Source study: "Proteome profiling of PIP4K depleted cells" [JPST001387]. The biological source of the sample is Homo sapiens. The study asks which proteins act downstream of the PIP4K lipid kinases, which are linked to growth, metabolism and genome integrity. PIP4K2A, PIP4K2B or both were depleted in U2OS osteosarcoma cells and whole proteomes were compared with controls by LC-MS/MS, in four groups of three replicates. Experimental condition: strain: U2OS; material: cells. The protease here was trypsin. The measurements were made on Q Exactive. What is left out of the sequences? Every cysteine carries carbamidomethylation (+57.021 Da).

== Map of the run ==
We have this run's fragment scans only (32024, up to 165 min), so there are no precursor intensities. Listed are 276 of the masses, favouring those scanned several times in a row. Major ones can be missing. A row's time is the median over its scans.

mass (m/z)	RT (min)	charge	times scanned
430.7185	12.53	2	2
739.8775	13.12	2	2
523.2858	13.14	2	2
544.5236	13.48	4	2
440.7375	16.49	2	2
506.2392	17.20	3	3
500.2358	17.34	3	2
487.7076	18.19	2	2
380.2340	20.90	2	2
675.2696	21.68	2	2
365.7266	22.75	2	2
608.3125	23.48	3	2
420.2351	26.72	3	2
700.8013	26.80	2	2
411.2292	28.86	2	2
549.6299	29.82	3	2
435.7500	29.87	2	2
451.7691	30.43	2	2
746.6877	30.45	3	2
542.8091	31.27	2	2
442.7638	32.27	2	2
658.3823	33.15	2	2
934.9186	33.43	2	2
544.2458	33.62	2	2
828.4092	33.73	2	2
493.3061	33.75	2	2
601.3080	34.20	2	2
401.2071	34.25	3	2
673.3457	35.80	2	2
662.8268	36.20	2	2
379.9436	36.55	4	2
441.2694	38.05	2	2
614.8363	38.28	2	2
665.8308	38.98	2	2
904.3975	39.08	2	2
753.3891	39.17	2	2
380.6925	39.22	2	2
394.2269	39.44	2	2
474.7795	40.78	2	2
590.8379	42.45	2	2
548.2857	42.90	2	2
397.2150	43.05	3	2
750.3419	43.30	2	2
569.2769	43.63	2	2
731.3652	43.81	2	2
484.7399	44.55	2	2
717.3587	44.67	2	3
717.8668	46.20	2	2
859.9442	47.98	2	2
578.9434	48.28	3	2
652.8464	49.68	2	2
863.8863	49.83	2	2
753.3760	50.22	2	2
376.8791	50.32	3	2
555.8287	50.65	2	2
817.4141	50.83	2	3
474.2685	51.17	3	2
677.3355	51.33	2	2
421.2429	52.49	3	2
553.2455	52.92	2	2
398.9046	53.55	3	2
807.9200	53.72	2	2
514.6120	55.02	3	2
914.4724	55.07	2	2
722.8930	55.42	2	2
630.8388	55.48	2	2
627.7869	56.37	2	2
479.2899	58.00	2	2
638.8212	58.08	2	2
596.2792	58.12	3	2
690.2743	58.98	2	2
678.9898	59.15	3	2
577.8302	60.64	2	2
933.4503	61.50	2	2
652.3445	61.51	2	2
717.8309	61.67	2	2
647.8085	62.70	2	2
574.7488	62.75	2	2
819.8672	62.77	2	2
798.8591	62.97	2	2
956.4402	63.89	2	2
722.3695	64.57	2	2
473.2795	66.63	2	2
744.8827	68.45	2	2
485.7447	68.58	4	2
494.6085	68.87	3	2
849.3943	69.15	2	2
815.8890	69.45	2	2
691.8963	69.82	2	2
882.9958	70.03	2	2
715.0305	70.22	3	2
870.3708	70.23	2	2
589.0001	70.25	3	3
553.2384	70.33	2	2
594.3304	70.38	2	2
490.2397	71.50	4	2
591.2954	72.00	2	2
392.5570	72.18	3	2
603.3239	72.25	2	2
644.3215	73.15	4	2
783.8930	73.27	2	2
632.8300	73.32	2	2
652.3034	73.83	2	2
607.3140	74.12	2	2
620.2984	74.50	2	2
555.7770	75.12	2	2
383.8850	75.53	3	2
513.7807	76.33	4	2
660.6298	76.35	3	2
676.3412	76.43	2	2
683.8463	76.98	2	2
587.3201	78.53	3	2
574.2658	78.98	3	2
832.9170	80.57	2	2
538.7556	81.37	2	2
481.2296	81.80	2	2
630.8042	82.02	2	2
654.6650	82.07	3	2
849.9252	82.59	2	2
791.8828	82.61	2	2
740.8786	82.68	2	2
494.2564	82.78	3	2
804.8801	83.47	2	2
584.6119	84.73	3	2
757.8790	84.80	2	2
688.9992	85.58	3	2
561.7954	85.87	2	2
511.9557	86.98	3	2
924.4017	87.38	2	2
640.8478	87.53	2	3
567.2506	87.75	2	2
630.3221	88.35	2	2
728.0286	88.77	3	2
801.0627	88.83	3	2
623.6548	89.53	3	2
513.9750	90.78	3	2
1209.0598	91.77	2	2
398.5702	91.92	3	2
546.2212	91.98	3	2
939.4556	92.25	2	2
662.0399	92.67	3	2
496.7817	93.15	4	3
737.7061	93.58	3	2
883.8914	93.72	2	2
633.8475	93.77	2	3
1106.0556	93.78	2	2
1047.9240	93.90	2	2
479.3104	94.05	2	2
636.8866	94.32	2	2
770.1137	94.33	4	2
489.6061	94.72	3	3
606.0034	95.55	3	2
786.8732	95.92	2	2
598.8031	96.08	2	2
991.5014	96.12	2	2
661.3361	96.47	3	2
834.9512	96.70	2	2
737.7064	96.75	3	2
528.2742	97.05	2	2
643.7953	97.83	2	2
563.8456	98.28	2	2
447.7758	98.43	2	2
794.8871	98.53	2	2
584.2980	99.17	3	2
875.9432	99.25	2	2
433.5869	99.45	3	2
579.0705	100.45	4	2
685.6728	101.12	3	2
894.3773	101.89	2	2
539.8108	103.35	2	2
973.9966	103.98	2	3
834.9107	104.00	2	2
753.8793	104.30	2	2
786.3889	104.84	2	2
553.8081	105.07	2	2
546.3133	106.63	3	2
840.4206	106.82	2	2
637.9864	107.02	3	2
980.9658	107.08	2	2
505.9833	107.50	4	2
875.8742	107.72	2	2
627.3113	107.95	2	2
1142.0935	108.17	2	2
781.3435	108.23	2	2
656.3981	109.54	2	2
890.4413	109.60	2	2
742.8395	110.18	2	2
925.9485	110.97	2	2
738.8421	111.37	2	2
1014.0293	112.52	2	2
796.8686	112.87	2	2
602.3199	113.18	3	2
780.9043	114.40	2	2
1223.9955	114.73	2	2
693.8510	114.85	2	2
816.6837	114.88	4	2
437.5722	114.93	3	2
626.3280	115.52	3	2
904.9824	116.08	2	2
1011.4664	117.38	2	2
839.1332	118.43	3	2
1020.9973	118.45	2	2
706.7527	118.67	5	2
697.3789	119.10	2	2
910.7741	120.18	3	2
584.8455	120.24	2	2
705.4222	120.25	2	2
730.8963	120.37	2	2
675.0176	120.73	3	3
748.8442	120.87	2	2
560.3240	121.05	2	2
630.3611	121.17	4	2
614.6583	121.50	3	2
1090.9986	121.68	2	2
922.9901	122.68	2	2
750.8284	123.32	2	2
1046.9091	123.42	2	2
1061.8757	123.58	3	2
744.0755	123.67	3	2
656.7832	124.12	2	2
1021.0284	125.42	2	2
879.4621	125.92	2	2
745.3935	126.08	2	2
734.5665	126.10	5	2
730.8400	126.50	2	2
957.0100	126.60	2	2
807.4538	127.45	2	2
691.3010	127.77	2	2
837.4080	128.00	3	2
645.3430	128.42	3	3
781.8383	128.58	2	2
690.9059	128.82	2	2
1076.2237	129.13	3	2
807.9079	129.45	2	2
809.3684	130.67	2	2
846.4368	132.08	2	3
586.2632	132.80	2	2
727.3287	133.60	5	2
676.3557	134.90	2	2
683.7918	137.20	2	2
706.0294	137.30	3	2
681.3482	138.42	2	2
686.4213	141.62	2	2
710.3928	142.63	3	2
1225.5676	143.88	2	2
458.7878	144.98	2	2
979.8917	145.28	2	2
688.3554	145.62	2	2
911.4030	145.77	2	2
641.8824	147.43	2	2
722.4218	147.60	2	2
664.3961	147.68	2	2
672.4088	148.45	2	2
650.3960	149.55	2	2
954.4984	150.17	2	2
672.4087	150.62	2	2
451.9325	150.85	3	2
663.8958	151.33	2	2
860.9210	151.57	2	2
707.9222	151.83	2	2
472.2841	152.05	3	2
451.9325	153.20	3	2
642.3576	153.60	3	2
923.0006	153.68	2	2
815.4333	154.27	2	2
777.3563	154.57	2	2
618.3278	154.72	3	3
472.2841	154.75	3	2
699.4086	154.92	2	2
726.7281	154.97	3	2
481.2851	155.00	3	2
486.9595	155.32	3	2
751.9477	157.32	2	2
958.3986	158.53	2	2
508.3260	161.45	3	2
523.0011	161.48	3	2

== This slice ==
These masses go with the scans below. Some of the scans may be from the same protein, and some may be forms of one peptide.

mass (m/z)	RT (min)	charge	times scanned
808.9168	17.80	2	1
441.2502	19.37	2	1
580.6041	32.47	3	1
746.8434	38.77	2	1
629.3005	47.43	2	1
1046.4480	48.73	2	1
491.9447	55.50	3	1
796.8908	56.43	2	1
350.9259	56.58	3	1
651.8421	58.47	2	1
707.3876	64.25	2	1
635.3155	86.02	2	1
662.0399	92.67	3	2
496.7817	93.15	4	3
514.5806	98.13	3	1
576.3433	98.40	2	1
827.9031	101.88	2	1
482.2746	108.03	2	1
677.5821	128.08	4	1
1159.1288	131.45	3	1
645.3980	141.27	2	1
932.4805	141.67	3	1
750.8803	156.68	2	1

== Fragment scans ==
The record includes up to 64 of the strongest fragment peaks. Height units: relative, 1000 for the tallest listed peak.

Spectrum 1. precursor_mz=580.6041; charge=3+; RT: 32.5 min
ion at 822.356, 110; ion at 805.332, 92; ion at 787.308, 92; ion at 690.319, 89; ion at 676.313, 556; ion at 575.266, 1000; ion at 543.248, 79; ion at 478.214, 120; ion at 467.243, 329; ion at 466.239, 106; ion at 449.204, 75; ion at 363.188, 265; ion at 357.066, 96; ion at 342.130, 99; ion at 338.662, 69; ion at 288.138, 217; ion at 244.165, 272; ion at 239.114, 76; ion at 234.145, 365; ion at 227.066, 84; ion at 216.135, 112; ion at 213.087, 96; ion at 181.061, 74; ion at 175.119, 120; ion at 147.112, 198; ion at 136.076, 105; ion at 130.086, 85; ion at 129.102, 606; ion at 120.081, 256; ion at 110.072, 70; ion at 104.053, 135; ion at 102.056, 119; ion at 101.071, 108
Identified fragments: y1 147.11, y2 234.15, y3 363.19, y4 478.21, y5 575.27, y5++ 288.14, y6 676.31, y6++ 338.66, y1-H2O 129.10, y1-NH3 130.09, y2-H2O 216.14, b2-H2O 227.07, b5-H2O 543.25, b7-H2O 805.33, a1 102.06, PD internal 213.09, PDE internal 342.13, immonium Q 101.07, immonium F 120.08
Best match: EDSKTFDQLTPDESK (probable, 90%)

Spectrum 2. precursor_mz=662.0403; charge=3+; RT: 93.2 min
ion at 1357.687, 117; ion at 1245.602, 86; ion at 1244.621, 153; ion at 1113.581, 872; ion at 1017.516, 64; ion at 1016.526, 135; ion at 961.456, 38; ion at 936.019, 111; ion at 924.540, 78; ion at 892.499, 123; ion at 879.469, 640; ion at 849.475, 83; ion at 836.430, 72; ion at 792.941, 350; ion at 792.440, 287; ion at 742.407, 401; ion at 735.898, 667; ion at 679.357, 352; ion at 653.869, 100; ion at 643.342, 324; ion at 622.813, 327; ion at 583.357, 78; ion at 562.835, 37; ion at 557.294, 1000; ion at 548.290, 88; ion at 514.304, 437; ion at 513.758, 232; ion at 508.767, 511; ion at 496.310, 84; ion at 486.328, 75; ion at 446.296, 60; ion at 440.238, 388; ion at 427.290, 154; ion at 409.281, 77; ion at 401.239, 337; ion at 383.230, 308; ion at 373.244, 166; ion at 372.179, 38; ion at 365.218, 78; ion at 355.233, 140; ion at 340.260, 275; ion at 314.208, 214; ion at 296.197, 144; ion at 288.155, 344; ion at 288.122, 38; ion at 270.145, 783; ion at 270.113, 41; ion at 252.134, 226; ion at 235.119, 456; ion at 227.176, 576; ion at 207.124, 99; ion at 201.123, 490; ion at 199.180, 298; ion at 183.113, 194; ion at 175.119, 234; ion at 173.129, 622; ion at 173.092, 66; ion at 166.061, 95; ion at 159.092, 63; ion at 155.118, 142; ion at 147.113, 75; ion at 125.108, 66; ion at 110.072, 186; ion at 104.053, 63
Identified fragments: y1 175.12, y4 514.30, y5 643.34, y6 742.41, y7 879.47, y7++ 440.24, y8 1016.53, y8++ 508.77, y9 1113.58, y9++ 557.29, y10 1244.62, y10++ 622.81, y11++ 679.36, y13++ 792.44, y15++ 892.50, y16++ 936.02, b2 201.12, b3 288.16, b4 401.24, y9-H2O++ 548.29, b2-H2O 183.11, b3-H2O 270.15, b4-H2O 383.23, b5-H2O 496.31, a2 173.13, a4 373.24, LI-CO internal 199.18, PH-CO internal 207.12, LI internal 227.18, PH internal 235.12, SLI-H2O internal 296.20, SLI internal 314.21, LII internal 340.26, PHH internal 372.18, SLII internal 427.29, immonium M 104.05, immonium H 110.07, y13++ M+1 792.94
Best match: LSSLIILMPHHVEPLER (secure, 99%)

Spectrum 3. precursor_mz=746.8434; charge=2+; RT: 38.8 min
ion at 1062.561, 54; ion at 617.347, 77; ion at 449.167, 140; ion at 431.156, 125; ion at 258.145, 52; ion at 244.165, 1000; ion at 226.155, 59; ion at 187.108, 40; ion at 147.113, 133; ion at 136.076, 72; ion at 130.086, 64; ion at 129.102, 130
Identified fragments: y1 147.11, y2 244.17, y1-H2O 129.10, y1-NH3 130.09, y2-H2O 226.16
Best match: KFHDACLDMMPK (uncertain, 60%)

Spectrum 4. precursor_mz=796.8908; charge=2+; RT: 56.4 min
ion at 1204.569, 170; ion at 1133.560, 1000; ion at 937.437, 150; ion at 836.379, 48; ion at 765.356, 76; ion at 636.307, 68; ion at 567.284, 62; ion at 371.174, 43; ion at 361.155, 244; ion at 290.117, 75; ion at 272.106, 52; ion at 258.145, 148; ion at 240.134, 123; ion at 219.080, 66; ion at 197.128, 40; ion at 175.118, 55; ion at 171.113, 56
Identified fragments: y1 175.12, y5 636.31, y6 765.36, y7 836.38, y8 937.44, y10 1133.56, y10++ 567.28, b2 171.11, b3 258.15, b3-H2O 240.13, b4-H2O 371.17, PV internal 197.13, SM internal 219.08, ASM-H2O internal 272.11, ASM internal 290.12, ASMA internal 361.16
Best match: VASMAPVTAEGFQER (secure, 99%)

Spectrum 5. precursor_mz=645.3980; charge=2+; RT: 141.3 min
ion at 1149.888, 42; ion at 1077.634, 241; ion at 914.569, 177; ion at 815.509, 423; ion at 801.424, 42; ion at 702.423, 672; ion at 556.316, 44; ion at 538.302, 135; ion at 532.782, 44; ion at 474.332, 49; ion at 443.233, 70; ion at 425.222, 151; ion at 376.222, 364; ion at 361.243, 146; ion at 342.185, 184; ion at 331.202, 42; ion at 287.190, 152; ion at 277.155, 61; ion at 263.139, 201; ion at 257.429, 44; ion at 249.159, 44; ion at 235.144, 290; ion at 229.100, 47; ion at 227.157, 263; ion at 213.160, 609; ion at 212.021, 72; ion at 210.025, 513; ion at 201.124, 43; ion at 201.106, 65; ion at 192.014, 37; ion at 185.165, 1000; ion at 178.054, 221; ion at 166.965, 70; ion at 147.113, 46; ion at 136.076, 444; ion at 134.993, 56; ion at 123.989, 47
Identified fragments: y1 147.11, y3 361.24, y4 474.33, y6 702.42, y7 815.51, y8 914.57, y9 1077.63, b2 213.16, b3 376.22, a2 185.17, PM-CO internal 201.11, PM internal 229.10, YV-CO internal 235.14, IY-CO internal 249.16, YV internal 263.14, IY internal 277.16, LPM internal 342.19, PMLT internal 443.23, PMLTI internal 556.32, immonium Y 136.08
Best match: VIYVLPMLTIK (secure, 99%)

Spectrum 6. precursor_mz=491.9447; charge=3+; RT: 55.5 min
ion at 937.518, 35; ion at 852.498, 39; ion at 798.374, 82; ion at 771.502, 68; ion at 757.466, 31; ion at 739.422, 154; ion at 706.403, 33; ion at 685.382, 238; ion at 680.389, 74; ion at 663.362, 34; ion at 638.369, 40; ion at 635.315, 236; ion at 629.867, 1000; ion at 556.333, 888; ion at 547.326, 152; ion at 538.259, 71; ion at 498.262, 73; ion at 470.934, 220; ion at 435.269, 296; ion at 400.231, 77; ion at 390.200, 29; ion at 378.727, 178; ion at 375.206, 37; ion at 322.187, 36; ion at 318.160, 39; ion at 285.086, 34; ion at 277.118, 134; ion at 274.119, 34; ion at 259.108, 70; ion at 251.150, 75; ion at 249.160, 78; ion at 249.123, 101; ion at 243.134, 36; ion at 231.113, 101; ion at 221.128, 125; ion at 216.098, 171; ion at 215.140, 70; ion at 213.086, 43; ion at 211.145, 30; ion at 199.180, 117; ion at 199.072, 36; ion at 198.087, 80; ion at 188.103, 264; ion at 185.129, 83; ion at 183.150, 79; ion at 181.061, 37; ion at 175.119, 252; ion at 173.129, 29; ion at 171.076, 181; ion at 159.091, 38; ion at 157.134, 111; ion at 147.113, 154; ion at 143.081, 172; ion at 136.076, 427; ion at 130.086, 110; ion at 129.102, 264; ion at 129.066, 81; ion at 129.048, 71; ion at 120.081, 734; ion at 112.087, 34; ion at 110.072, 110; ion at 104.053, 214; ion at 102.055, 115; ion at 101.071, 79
Identified fragments: y1 175.12, y3 400.23, y4 556.33, y6++ 378.73, y7++ 435.27, y10++ 629.87, y11++ 680.39, b2 216.10, y5-NH3 638.37, y6-NH3 739.42, y7-NH3 852.50, y9-H2O++ 547.33, b2-H2O 198.09, b2-NH3 199.07, a2 188.10, IT internal 215.14, TF-CO internal 221.13, TF-H2O internal 231.11, EL internal 243.13, TF internal 249.12, FE-H2O internal 259.11, FE internal 277.12, FEL internal 390.20, immonium Q 101.07, immonium E 102.06, immonium R-NH3 112.09, immonium F 120.08
Best match: NTFELITVRPQR (secure, 99%)

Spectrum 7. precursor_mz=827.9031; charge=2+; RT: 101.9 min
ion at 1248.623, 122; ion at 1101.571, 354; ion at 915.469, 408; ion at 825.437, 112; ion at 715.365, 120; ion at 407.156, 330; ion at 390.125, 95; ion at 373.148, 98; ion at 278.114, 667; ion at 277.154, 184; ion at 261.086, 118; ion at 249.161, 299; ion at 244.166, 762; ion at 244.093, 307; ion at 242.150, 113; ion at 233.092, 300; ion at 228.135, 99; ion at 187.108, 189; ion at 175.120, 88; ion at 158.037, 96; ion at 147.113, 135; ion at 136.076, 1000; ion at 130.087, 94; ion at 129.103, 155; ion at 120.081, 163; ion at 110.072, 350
Identified fragments: y1 147.11, y2 244.17, y6 715.37, y8 915.47, y10 1101.57, b2 278.11, b3 407.16, y1-H2O 129.10, y1-NH3 130.09, b2-NH3 261.09, b3-NH3 390.13, SV internal 187.11, LN internal 228.14, NE internal 244.09, immonium F 120.08, immonium Y 136.08
Best match: YNEFSVSLLNEDPK (secure, 99%)

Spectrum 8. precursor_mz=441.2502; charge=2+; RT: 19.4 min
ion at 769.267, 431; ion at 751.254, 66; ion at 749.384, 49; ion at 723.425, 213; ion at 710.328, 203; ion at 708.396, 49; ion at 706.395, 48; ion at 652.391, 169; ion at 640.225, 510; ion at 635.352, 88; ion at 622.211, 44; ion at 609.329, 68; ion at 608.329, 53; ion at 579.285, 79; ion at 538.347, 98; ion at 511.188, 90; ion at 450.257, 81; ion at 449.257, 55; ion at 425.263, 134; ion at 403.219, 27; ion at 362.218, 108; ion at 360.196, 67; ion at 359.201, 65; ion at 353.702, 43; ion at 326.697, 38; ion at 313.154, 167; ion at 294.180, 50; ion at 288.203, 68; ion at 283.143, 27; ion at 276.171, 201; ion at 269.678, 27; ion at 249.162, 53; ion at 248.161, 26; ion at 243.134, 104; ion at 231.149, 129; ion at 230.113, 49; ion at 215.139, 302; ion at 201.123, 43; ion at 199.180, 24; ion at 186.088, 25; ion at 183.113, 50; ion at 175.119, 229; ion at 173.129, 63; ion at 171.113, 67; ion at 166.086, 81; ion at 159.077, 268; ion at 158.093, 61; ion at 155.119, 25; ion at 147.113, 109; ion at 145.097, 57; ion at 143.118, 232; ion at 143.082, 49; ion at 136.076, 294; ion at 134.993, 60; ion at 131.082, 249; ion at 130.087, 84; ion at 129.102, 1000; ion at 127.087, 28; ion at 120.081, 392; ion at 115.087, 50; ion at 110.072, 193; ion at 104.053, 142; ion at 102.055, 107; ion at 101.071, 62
Identified fragments: y1 175.12, y2 288.20, y3 425.26, y4 538.35, y4++ 269.68, y5 652.39, y5++ 326.70, y6 723.43, y6++ 362.22, b2 159.08, b3 230.11, y1-NH3 158.09, y6-NH3 706.40, y6-NH3++ 353.70, a2 131.08, immonium H 110.07
Best match: SAANLHLR (secure, 99%)

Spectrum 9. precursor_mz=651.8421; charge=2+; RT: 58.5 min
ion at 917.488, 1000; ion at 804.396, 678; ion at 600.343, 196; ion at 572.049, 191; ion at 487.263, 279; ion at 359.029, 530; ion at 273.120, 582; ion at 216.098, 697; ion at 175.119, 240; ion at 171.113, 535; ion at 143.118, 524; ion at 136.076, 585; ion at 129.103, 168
Identified fragments: y7 917.49, b2 216.10, b3 273.12, y1-H2O 129.10
Best match: SQGLREEAERK (probable, 90%)

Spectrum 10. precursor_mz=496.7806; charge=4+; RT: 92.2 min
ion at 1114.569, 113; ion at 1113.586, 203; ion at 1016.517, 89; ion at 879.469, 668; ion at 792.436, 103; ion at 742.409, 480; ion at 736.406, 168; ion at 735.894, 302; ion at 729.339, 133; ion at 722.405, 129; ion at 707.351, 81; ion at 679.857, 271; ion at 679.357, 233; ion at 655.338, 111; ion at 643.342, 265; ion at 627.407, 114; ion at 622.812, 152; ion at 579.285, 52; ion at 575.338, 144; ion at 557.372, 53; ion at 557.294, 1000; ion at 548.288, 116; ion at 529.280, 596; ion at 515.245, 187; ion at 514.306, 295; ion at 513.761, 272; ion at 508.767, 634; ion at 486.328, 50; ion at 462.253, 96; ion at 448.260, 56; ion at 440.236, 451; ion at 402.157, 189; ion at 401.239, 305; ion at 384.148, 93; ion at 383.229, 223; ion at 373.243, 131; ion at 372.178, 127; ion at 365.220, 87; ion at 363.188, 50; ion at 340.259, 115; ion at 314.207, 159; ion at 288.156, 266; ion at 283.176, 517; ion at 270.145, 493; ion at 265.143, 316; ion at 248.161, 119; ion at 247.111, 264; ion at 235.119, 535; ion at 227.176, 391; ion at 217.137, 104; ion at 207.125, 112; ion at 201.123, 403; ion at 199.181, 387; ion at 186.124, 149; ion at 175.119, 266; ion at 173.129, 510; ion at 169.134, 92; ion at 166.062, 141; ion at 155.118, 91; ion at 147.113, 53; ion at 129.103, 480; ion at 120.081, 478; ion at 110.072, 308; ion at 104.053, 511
Same neutral mass as scan 2, in a different charge state. Recurring here: that scan's y7++, y8, y8++, y9, y9++, y10++, y11++ and y13++.
Identified fragments: y1 175.12, y5 643.34, y6 742.41, y7 879.47, y7++ 440.24, y8 1016.52, y8++ 508.77, y9 1113.59, y9++ 557.29, y10++ 622.81, y11++ 679.36, y12++ 735.89, y13++ 792.44, b2 201.12, b3 288.16, b4 401.24, b6 627.41, y9-H2O++ 548.29, b3-H2O 270.15, b4-H2O 383.23, a2 173.13, a4 373.24, LI-CO internal 199.18, PH-CO internal 207.13, LI internal 227.18, PH internal 235.12, SLI internal 314.21, LII internal 340.26, PHH internal 372.18, immonium M 104.05, immonium H 110.07, y11++ M+1 679.86
Best match: LSSLIILMPHHVEPLER (secure, 99%)
Probably co-isolated: DLKPSNIFLVDTK (3+), giving y1 147.11, y2 248.16, y3 363.19, y4 462.25, y5 575.34, b6 655.34, y6 722.41

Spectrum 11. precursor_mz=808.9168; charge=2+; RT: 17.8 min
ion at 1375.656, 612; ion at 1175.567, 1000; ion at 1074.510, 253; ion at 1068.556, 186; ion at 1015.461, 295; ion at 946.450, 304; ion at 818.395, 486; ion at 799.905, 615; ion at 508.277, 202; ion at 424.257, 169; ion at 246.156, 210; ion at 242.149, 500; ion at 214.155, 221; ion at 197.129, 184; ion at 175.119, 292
Identified fragments: y1 175.12, y2 246.16, y7 818.40, y8 946.45, y9 1074.51, y10 1175.57, y12 1375.66, b2 242.15, b4-H2O 424.26, a2 214.16, precursor-H2O++ 799.91
Best match: QLTVTQQSQEEVAR (secure, 99%)

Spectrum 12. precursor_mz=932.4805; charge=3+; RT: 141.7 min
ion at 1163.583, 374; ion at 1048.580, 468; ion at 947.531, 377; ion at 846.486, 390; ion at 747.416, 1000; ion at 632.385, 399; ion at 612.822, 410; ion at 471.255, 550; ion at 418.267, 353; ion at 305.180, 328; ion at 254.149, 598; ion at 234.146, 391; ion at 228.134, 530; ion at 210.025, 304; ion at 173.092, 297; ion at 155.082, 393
Identified fragments: y2 234.15, y3 305.18, y4 418.27, y6 632.39, y7 747.42, y8 846.49, y9 947.53, y10 1048.58, b2 173.09, b5 471.26, b2-H2O 155.08, b3-H2O 254.15, VQ internal 228.13
Best match: ATVQAPGPPGLLDGTADDATTVDTLLASK (probable, 90%)

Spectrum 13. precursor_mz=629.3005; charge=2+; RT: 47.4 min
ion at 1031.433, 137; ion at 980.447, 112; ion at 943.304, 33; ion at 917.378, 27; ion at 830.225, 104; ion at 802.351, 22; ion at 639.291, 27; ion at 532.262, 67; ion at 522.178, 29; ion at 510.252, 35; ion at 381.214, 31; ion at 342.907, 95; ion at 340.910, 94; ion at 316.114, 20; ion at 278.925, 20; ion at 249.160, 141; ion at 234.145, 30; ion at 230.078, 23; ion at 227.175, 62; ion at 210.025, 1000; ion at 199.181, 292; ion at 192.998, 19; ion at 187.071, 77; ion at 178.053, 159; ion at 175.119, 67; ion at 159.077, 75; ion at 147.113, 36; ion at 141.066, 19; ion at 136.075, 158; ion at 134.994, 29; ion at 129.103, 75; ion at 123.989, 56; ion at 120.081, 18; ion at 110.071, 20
Identified fragments: y1 147.11, y2 234.15, y3 381.21, y4 510.25, y5 639.29, y6 802.35, y7 917.38, y8 1031.43, b2 227.18, y1-H2O 129.10, a2 199.18, immonium F 120.08, immonium Y 136.08
Best match: IINDYEEFSK (secure, 99%)

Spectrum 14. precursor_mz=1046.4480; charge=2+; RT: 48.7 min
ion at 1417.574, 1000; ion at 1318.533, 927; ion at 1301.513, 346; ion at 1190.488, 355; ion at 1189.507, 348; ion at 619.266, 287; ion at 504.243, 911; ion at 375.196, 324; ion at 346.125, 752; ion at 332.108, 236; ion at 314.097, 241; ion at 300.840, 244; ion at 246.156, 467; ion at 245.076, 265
Identified fragments: y2 246.16, y3 375.20, y4 504.24, y5 619.27, y10 1189.51, y11 1318.53, b3 346.13, y11-NH3 1301.51, ED internal 245.08, DES-H2O internal 314.10, DES internal 332.11
Best match: TEDESLVENNDNIDEEAR (probable, 90%)

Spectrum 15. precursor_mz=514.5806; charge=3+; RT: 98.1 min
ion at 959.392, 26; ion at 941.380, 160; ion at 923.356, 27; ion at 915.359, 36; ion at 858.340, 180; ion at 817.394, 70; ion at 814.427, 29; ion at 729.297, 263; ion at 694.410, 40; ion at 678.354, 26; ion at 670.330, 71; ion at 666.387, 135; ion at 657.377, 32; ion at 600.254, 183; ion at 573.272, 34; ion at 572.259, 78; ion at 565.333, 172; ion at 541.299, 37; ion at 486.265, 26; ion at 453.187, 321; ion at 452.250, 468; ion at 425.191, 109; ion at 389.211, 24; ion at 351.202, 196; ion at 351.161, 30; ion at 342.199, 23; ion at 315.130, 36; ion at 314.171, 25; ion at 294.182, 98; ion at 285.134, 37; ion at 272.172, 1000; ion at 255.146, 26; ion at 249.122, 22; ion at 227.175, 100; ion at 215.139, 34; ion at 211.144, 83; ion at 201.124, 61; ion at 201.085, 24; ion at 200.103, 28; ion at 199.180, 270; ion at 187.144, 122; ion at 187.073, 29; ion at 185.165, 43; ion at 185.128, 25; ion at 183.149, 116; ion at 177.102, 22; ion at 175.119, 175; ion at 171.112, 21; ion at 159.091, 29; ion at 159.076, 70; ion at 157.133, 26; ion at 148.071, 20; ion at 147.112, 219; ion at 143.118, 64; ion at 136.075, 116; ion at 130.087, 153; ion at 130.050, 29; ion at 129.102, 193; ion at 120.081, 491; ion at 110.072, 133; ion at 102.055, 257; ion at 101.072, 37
Identified fragments: y1 147.11, y2 294.18, y3 351.20, y4 452.25, y5 565.33, y6 666.39, b2 187.07, y1-H2O 129.10, y1-NH3 130.09, y7-H2O++ 389.21, b4-H2O 453.19, b5-H2O 600.25, b6-H2O 729.30, b7-H2O 858.34, b8-H2O 959.39, a1 102.06, a2 159.08, TL-CO internal 187.14, TL internal 215.14, FH internal 285.13, immonium H 110.07, immonium F 120.08
Best match: EGFHFEETLTGFK (secure, 99%)

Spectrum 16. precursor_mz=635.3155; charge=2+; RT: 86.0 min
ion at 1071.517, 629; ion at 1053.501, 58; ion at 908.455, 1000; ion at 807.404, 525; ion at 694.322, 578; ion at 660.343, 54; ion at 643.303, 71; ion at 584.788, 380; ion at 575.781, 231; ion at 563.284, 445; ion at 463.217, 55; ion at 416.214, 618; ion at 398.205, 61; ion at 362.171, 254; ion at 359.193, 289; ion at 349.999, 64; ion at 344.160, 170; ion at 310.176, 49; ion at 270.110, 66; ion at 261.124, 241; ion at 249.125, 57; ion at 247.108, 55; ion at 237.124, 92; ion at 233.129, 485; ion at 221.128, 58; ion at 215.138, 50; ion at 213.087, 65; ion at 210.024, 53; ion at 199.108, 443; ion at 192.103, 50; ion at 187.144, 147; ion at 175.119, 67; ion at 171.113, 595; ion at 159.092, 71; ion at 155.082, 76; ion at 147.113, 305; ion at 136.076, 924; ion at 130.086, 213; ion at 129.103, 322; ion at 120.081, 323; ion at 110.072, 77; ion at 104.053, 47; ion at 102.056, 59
Identified fragments: y1 147.11, y3 359.19, y4 416.21, y5 563.28, y6 694.32, y7 807.40, y8 908.46, y9 1071.52, y10++ 584.79, b2 199.11, b3 362.17, b4 463.22, y1-H2O 129.10, y1-NH3 130.09, y4-H2O 398.21, y9-H2O 1053.50, y10-H2O++ 575.78, b3-H2O 344.16, a2 171.11, GP internal 155.08, TI-CO internal 187.14, PD internal 213.09, TI internal 215.14, PY-CO internal 233.13, PY internal 261.12, GPD internal 270.11, immonium M 104.05, immonium F 120.08, immonium Y 136.08
Best match: TPYTIMFGPDK (secure, 99%)

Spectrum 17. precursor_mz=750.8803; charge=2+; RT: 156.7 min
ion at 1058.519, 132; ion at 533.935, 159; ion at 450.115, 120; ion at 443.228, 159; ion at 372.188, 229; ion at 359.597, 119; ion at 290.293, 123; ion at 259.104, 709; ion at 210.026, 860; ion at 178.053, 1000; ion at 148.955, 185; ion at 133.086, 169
Identified fragments: y9 1058.52, b3 259.10, b4 372.19, b5 443.23
Best match: [Carbamyl]-SAGLAFSLYQAMAK (uncertain, 40%)

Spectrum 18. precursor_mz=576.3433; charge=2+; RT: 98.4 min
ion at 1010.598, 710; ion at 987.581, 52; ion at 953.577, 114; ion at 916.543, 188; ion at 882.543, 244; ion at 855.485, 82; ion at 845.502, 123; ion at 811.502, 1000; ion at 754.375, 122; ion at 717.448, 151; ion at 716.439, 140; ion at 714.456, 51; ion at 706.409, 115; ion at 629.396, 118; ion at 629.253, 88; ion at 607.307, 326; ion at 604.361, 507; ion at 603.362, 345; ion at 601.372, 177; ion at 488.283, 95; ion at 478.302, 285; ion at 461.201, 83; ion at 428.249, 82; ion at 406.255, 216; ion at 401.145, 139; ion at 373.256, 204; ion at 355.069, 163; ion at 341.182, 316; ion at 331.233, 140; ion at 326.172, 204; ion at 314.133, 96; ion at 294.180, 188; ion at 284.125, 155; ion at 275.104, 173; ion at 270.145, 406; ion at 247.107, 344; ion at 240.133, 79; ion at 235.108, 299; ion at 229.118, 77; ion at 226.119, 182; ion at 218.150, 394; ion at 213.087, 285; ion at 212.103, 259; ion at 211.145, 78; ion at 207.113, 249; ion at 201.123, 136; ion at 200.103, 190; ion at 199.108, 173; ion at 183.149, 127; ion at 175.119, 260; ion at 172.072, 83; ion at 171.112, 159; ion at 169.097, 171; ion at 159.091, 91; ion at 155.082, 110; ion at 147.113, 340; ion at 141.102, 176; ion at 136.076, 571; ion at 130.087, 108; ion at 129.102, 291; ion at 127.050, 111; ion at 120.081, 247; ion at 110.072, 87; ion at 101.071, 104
Identified fragments: y1 175.12, y4 488.28, y7 811.50, y7++ 406.26, y8 882.54, y9 953.58, b2 199.11, b3 270.15, b4 341.18, a2 171.11, PAA internal 240.13
Best match: TPAALIPEALR (secure, 98%)

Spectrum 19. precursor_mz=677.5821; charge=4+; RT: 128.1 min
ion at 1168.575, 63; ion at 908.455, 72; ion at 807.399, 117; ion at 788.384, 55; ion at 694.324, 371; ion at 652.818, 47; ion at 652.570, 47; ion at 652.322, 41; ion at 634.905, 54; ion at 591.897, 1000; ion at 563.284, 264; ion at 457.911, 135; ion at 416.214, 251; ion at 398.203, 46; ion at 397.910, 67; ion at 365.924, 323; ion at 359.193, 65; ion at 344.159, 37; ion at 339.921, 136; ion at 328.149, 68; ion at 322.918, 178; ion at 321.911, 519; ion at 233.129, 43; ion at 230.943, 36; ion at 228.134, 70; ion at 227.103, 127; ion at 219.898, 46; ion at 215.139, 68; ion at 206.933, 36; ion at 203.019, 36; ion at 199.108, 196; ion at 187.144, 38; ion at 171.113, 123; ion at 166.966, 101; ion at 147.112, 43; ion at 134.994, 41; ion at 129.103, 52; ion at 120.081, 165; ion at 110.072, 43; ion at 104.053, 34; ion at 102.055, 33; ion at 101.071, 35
Against scan 16, this peptide measures about 1437.68 Da heavier. Recurring here: that scan's b2, y1, y3, y4, y5, y6, y7 and y8.
Identified fragments: y1 147.11, y3 359.19, y4 416.21, y5 563.28, y6 694.32, y7 807.40, y8 908.46, y10 1168.58, y22++++ 652.32, b2 199.11, b3 328.15, y1-H2O 129.10, y4-H2O 398.20, a2 171.11, immonium Q 101.07, immonium E 102.06, immonium M 104.05, immonium H 110.07, immonium F 120.08, y22++++ M+1 652.57, y22++++ M+2 652.82
Best match: TPELNLDQFHDKTPYTIMFGPDK (probable, 90%)

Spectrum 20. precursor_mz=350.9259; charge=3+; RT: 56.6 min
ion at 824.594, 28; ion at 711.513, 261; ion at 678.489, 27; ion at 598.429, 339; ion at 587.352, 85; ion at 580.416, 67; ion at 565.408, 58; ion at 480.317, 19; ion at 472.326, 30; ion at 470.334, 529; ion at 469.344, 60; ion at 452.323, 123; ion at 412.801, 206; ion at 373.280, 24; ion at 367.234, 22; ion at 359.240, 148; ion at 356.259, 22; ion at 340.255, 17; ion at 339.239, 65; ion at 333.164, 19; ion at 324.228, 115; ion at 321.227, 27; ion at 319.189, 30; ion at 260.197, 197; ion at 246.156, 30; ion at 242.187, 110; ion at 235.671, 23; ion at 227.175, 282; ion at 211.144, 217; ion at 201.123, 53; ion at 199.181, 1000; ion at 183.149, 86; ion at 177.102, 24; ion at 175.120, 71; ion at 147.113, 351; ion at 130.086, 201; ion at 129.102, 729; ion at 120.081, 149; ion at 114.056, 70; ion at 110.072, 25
Identified fragments: y1 147.11, y2 260.20, y3 373.28, y4 470.33, y4++ 235.67, y5 598.43, y6 711.51, y6++ 356.26, y7 824.59, y7++ 412.80, y8++ 469.34, b2 227.18, b3 340.26, b6 678.49, y1-H2O 129.10, y1-NH3 130.09, y2-H2O 242.19, y4-H2O 452.32, a2 199.18, PI-CO internal 183.15, PI internal 211.14, PII internal 324.23, LKP internal 339.24
Best match: IILLKPIIK (secure, 99%)

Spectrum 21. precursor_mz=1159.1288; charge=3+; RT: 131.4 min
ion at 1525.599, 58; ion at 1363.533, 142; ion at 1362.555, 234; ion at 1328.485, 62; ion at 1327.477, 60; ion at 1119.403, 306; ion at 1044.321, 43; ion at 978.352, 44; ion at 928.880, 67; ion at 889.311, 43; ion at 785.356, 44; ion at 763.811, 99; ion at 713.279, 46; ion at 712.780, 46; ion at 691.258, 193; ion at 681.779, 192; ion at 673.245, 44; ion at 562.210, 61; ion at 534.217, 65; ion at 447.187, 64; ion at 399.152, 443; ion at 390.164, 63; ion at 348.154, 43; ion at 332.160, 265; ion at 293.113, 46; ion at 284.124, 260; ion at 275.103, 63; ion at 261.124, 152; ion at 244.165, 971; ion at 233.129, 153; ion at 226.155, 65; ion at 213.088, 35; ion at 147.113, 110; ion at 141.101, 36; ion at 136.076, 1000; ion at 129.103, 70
Identified fragments: y1 147.11, y2 244.17, y7 785.36, y12 1362.56, y12++ 681.78, y13 1525.60, y16++ 928.88, b2 293.11, b3 390.16, b6 691.26, y1-H2O 129.10, y2-H2O 226.16, b2-H2O 275.10, b6-H2O 673.25, DP internal 213.09, YP-CO internal 233.13, YP internal 261.12, PAD internal 284.12, YPA internal 332.16, YPS internal 348.15, PADD internal 399.15, YPAD internal 447.19, PADDY internal 562.21, immonium Y 136.08
Best match: [Acetyl]-SYPADDYESEAAYDPYAYPSDYDMHTGDPK (probable, 90%)

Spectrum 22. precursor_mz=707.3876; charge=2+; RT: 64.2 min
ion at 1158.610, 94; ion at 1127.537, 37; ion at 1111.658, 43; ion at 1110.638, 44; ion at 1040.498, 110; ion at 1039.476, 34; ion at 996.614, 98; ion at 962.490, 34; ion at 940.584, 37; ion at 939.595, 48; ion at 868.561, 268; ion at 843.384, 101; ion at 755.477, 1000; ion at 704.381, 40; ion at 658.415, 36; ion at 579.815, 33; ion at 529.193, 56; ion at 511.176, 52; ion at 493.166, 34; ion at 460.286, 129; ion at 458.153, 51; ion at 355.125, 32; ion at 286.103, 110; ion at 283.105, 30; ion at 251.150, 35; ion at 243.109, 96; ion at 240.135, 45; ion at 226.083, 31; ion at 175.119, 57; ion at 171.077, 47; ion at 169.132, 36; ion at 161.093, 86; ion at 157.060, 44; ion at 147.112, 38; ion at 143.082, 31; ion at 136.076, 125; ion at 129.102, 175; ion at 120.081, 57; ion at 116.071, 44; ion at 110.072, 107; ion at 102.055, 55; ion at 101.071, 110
Identified fragments: y1 175.12, y4 460.29, y6 658.42, y7 755.48, y8 868.56, y9 939.60, y10 996.61, b2-H2O 157.06, b3-H2O 286.10, b5-NH3 458.15, b6-NH3 529.19, NGA internal 243.11, immonium E 102.06
Best match: SSENGALPVVSVVR (secure, 99%)

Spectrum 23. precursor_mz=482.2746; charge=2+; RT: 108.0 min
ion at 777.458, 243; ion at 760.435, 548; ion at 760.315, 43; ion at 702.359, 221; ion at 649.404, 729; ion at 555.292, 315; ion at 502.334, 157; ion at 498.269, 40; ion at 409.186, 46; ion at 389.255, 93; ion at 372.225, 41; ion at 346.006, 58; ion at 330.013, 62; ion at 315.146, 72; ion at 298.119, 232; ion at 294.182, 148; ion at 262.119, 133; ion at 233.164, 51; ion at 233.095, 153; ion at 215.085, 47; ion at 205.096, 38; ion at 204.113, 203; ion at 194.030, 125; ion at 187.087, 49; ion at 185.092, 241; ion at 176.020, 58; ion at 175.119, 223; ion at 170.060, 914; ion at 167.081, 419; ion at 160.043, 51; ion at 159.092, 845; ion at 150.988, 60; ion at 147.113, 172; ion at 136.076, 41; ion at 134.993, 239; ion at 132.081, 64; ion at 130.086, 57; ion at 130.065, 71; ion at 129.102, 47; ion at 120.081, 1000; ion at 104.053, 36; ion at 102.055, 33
Identified fragments: y1 175.12, y3 389.26, y4 502.33, y5 649.40, y6 777.46, b2 315.15, y3-NH3 372.23, y6-NH3 760.44, b2-NH3 298.12, immonium F 120.08, immonium W 159.09
Best match: WQFLTLR (secure, 99%)

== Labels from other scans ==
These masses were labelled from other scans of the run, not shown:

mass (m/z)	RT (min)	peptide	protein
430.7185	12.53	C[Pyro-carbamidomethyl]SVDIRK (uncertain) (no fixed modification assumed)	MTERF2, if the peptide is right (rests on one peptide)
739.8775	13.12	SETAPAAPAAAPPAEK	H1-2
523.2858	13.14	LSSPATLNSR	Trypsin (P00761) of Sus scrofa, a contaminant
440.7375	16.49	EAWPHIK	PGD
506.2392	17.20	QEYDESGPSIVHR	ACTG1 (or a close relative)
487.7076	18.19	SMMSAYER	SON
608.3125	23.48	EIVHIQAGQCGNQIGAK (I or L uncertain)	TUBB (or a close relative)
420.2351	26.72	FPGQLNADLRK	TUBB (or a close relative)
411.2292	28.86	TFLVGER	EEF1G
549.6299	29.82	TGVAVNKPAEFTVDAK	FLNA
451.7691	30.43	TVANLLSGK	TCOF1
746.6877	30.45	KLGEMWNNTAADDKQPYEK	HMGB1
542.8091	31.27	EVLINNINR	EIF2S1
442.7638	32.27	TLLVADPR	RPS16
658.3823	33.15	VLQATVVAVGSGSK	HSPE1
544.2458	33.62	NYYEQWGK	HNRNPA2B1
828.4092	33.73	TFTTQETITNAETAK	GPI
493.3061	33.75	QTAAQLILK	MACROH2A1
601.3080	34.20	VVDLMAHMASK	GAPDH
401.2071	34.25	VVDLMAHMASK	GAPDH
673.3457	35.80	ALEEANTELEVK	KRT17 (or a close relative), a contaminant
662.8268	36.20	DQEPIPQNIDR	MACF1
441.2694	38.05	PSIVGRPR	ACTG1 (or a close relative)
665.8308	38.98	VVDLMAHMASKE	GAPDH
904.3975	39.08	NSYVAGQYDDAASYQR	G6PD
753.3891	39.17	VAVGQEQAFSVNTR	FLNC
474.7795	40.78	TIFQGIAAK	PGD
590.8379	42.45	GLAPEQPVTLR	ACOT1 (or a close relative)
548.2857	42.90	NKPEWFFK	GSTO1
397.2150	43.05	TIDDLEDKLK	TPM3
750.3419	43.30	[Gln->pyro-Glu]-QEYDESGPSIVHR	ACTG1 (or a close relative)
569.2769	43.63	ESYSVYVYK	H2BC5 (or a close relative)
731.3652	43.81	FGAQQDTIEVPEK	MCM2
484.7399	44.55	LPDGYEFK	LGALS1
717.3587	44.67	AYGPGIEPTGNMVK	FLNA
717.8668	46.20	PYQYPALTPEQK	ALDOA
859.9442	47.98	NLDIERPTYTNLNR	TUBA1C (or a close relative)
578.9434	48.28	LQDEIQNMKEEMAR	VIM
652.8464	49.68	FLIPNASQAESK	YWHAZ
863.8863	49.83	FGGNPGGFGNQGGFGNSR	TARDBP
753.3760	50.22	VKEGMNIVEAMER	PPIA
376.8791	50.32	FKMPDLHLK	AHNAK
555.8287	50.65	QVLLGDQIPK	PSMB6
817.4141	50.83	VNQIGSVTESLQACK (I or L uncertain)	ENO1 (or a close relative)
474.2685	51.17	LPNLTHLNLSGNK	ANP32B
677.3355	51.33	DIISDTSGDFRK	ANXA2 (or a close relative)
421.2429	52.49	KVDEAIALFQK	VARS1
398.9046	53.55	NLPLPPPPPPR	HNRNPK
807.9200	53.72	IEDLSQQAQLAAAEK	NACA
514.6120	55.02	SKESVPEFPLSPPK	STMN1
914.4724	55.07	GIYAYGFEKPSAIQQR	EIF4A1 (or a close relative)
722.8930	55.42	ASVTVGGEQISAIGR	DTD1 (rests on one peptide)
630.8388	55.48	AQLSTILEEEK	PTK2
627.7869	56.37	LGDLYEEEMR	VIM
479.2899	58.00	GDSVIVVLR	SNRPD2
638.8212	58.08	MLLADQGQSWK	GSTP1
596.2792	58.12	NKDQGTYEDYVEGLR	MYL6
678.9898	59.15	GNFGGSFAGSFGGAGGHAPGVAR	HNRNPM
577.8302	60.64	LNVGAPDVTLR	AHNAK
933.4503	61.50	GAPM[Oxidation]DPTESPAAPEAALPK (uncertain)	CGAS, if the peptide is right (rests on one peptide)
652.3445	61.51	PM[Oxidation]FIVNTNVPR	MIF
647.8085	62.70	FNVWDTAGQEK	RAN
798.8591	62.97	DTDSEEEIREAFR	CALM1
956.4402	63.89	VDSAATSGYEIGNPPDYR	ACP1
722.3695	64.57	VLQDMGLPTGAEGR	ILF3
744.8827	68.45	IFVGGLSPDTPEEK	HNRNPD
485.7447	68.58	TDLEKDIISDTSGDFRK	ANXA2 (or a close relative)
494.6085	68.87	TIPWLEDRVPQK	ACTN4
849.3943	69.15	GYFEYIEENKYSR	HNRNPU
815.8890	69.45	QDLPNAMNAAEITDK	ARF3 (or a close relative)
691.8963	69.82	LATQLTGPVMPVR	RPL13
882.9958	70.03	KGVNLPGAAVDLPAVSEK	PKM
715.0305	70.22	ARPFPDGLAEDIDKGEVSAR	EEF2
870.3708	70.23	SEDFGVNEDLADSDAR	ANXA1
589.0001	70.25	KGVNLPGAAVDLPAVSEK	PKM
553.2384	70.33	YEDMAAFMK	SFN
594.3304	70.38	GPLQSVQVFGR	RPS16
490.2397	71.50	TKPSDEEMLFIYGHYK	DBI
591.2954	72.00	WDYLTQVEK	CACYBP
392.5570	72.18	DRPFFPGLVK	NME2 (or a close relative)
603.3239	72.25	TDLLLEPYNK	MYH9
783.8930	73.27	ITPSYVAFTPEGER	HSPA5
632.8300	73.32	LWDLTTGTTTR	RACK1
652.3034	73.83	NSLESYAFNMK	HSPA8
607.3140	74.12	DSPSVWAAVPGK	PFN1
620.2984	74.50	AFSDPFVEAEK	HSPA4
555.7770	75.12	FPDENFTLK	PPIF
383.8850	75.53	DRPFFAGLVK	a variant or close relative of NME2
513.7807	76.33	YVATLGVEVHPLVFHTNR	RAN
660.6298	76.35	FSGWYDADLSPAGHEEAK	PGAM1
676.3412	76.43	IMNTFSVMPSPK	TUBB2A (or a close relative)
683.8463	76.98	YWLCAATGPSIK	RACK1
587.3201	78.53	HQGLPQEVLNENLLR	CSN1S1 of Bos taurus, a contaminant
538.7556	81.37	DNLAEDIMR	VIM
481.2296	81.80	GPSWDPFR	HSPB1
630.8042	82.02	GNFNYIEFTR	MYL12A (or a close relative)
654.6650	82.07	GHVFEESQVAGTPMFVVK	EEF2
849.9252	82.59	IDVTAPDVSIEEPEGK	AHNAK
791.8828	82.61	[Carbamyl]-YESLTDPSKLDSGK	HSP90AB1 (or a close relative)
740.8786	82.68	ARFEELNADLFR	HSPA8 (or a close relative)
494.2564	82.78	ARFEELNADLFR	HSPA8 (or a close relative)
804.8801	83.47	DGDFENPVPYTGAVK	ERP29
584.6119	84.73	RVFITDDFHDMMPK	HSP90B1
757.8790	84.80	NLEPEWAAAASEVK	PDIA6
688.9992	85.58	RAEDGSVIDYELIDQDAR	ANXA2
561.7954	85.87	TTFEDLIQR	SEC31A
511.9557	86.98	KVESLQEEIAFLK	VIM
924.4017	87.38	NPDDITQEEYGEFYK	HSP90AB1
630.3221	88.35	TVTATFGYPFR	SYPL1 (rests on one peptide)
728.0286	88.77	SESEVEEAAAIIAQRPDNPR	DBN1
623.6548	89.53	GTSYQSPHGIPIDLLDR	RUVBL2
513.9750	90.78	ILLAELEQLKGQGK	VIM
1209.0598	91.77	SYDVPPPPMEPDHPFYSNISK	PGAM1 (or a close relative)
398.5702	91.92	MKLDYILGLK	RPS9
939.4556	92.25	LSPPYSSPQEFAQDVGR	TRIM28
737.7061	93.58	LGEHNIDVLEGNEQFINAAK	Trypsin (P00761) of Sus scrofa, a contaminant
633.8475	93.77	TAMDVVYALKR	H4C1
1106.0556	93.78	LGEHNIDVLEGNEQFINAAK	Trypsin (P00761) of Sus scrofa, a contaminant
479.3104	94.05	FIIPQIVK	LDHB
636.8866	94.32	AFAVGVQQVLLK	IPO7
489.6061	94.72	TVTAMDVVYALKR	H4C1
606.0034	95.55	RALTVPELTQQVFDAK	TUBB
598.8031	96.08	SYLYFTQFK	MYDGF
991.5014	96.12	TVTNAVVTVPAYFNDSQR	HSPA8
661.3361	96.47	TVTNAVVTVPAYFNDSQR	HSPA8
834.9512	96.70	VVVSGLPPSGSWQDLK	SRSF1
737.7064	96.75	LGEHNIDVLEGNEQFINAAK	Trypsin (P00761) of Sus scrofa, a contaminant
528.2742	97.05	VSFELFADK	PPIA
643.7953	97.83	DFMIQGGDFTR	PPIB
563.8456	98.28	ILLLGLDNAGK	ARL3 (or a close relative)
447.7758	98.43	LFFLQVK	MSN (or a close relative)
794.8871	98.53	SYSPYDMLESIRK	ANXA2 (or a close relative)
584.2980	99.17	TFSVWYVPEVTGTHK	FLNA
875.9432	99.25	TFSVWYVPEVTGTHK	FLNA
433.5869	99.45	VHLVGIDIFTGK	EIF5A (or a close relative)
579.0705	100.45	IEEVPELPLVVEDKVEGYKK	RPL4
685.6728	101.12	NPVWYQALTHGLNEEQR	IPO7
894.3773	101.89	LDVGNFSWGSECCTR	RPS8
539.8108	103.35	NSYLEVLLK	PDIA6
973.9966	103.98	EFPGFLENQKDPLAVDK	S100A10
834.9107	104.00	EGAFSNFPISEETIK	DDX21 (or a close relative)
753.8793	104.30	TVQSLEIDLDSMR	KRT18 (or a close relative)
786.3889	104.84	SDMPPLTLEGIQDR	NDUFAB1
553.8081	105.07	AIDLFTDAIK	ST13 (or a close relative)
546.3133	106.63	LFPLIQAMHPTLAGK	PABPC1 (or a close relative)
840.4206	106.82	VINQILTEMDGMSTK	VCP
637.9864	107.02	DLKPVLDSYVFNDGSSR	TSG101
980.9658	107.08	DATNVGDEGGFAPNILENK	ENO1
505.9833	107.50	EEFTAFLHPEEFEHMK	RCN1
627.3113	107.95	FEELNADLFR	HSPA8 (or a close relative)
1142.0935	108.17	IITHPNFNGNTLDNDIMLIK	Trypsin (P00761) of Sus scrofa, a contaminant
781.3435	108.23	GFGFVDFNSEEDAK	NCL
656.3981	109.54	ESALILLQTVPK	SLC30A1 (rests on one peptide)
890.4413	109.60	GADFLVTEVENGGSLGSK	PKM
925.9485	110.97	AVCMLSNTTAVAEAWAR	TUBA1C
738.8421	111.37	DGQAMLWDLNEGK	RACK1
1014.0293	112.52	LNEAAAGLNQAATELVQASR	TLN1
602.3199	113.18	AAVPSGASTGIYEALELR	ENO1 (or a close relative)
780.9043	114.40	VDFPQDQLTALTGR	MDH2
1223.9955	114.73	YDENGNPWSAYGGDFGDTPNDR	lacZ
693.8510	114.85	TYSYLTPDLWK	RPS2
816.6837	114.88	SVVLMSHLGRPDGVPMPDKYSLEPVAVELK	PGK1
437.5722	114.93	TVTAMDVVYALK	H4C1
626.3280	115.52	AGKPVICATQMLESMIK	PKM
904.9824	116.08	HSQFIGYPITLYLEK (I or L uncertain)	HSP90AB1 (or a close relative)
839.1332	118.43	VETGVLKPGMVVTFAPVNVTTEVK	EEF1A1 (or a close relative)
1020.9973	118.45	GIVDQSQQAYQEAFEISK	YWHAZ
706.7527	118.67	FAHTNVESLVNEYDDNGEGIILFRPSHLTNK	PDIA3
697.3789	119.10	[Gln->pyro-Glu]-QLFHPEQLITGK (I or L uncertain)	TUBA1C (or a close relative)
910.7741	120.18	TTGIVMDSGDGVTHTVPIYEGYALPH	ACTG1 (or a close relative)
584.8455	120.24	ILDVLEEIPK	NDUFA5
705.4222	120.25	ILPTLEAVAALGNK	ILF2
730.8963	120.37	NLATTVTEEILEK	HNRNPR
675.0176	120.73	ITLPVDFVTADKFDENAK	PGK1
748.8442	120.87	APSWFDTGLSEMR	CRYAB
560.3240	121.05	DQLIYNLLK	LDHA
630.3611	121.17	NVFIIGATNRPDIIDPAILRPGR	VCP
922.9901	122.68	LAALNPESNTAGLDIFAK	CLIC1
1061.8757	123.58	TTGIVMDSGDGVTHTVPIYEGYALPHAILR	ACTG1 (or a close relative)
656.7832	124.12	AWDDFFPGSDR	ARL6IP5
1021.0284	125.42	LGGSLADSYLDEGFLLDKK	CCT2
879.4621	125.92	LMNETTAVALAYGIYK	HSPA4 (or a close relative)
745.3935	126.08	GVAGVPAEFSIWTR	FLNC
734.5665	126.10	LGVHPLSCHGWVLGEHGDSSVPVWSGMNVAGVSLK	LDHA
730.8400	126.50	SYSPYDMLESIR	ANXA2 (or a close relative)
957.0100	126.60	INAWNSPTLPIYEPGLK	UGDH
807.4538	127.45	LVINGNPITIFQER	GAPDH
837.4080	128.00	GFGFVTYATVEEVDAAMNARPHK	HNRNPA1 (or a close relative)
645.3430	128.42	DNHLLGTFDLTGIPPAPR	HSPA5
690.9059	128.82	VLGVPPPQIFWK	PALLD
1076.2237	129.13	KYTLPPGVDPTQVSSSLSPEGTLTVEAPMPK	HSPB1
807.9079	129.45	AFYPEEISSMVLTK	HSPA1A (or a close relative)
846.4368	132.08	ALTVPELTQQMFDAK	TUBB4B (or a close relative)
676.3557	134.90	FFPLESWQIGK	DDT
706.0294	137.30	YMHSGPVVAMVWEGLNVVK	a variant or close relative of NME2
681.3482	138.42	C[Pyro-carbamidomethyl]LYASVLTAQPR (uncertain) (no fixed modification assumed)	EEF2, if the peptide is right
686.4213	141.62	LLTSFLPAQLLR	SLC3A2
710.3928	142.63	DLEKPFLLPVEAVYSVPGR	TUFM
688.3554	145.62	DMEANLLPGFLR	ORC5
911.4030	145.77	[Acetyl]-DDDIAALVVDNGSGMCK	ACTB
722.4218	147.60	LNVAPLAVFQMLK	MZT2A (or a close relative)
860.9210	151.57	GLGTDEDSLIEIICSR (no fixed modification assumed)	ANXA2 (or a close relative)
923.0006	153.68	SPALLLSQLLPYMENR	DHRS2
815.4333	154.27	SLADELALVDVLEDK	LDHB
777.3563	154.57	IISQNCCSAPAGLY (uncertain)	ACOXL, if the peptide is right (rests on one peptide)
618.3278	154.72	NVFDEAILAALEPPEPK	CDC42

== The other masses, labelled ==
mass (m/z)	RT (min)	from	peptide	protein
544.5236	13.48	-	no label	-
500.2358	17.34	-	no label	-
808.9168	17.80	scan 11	QLTVTQQSQEEVAR	HIP1R
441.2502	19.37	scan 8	SAANLHLR	PRPF8
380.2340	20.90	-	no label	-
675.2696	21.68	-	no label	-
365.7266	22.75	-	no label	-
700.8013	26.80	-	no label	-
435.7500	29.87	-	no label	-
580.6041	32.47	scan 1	EDSKTFDQLTPDESK	RCN1
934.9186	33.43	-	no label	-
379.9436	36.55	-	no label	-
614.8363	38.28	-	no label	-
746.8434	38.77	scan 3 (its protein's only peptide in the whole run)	KFHDACLDMMPK (uncertain)	GPR63, if the peptide is right (rests on one peptide)
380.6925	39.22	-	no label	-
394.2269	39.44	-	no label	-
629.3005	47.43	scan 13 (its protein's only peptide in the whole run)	IINDYEEFSK	CASP8 (rests on one peptide)
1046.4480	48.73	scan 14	TEDESLVENNDNIDEEAR	NASP
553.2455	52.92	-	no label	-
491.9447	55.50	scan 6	NTFELITVRPQR	ANLN
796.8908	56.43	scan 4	VASMAPVTAEGFQER	ZNF622
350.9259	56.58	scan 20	IILLKPIIK	CKAP5
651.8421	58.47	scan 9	SQGLREEAERK	HIP1R
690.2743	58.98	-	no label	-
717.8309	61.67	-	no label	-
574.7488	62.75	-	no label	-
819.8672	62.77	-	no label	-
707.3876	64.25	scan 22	SSENGALPVVSVVR	EXOSC1
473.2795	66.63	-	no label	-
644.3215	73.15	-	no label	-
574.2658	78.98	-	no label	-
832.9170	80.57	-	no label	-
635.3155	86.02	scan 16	TPYTIMFGPDK	CANX
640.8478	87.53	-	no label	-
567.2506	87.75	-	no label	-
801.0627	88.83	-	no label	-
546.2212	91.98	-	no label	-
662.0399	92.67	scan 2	LSSLIILMPHHVEPLER	SERPINH1
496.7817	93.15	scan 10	LSSLIILMPHHVEPLER	SERPINH1
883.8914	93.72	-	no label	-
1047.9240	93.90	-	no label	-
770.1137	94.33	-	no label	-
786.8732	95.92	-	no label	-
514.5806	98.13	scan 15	EGFHFEETLTGFK	PGM2
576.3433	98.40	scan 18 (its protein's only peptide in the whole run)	TPAALIPEALR	P3H3 (rests on one peptide)
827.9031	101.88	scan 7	YNEFSVSLLNEDPK	HEATR1
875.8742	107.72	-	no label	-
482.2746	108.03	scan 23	WQFLTLR	LARS1
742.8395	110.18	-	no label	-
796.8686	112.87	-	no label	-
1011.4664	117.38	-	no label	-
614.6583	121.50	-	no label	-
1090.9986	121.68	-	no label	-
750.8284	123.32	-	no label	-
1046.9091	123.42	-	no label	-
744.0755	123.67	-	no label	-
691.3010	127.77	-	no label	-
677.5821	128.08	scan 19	TPELNLDQFHDKTPYTIMFGPDK	CANX
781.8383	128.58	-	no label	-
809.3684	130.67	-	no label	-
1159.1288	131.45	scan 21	[Acetyl]-SYPADDYESEAAYDPYAYPSDYDMHTGDPK	EIF3L
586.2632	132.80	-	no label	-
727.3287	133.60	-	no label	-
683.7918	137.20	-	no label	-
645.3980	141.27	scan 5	VIYVLPMLTIK	LARS1
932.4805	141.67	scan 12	ATVQAPGPPGLLDGTADDATTVDTLLASK	BRAT1
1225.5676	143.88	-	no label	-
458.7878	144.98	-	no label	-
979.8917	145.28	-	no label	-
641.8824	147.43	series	likely an ethoxylated polymer, one of a series with steps of C2H4O	-
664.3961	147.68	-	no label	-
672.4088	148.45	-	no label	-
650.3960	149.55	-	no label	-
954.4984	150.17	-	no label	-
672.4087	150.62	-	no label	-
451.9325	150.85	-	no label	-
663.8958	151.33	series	likely an ethoxylated polymer, one of a series with steps of C2H4O	-
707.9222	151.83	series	likely an ethoxylated polymer, one of a series with steps of C2H4O	-
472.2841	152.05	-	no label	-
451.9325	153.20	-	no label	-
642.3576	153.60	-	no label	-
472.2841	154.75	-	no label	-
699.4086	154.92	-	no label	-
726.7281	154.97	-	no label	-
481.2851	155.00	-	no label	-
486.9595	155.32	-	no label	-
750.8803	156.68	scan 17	[Carbamyl]-SAGLAFSLYQAMAK (only a guess)	SERPINH1, if the peptide is right
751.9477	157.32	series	likely an ethoxylated polymer, one of a series with steps of C2H4O	-
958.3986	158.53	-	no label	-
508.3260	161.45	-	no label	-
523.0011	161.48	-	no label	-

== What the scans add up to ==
- Scans 5 and 23: 2 peptides of Leucine--tRNA ligase, cytoplasmic (LARS1, Q9P2J5). These scans cover residues 220-226 and 371-381 of its 1176 residues.
- Scans 9 and 11: 2 peptides of Huntingtin-interacting protein 1-related protein (HIP1R, O75146). These scans cover residues 429-439 and 474-487 of its 1068 residues.
- Scans 16 and 19: 2 peptides of Calnexin (CANX, P27824). These scans cover residues 171-193 of its 592 residues.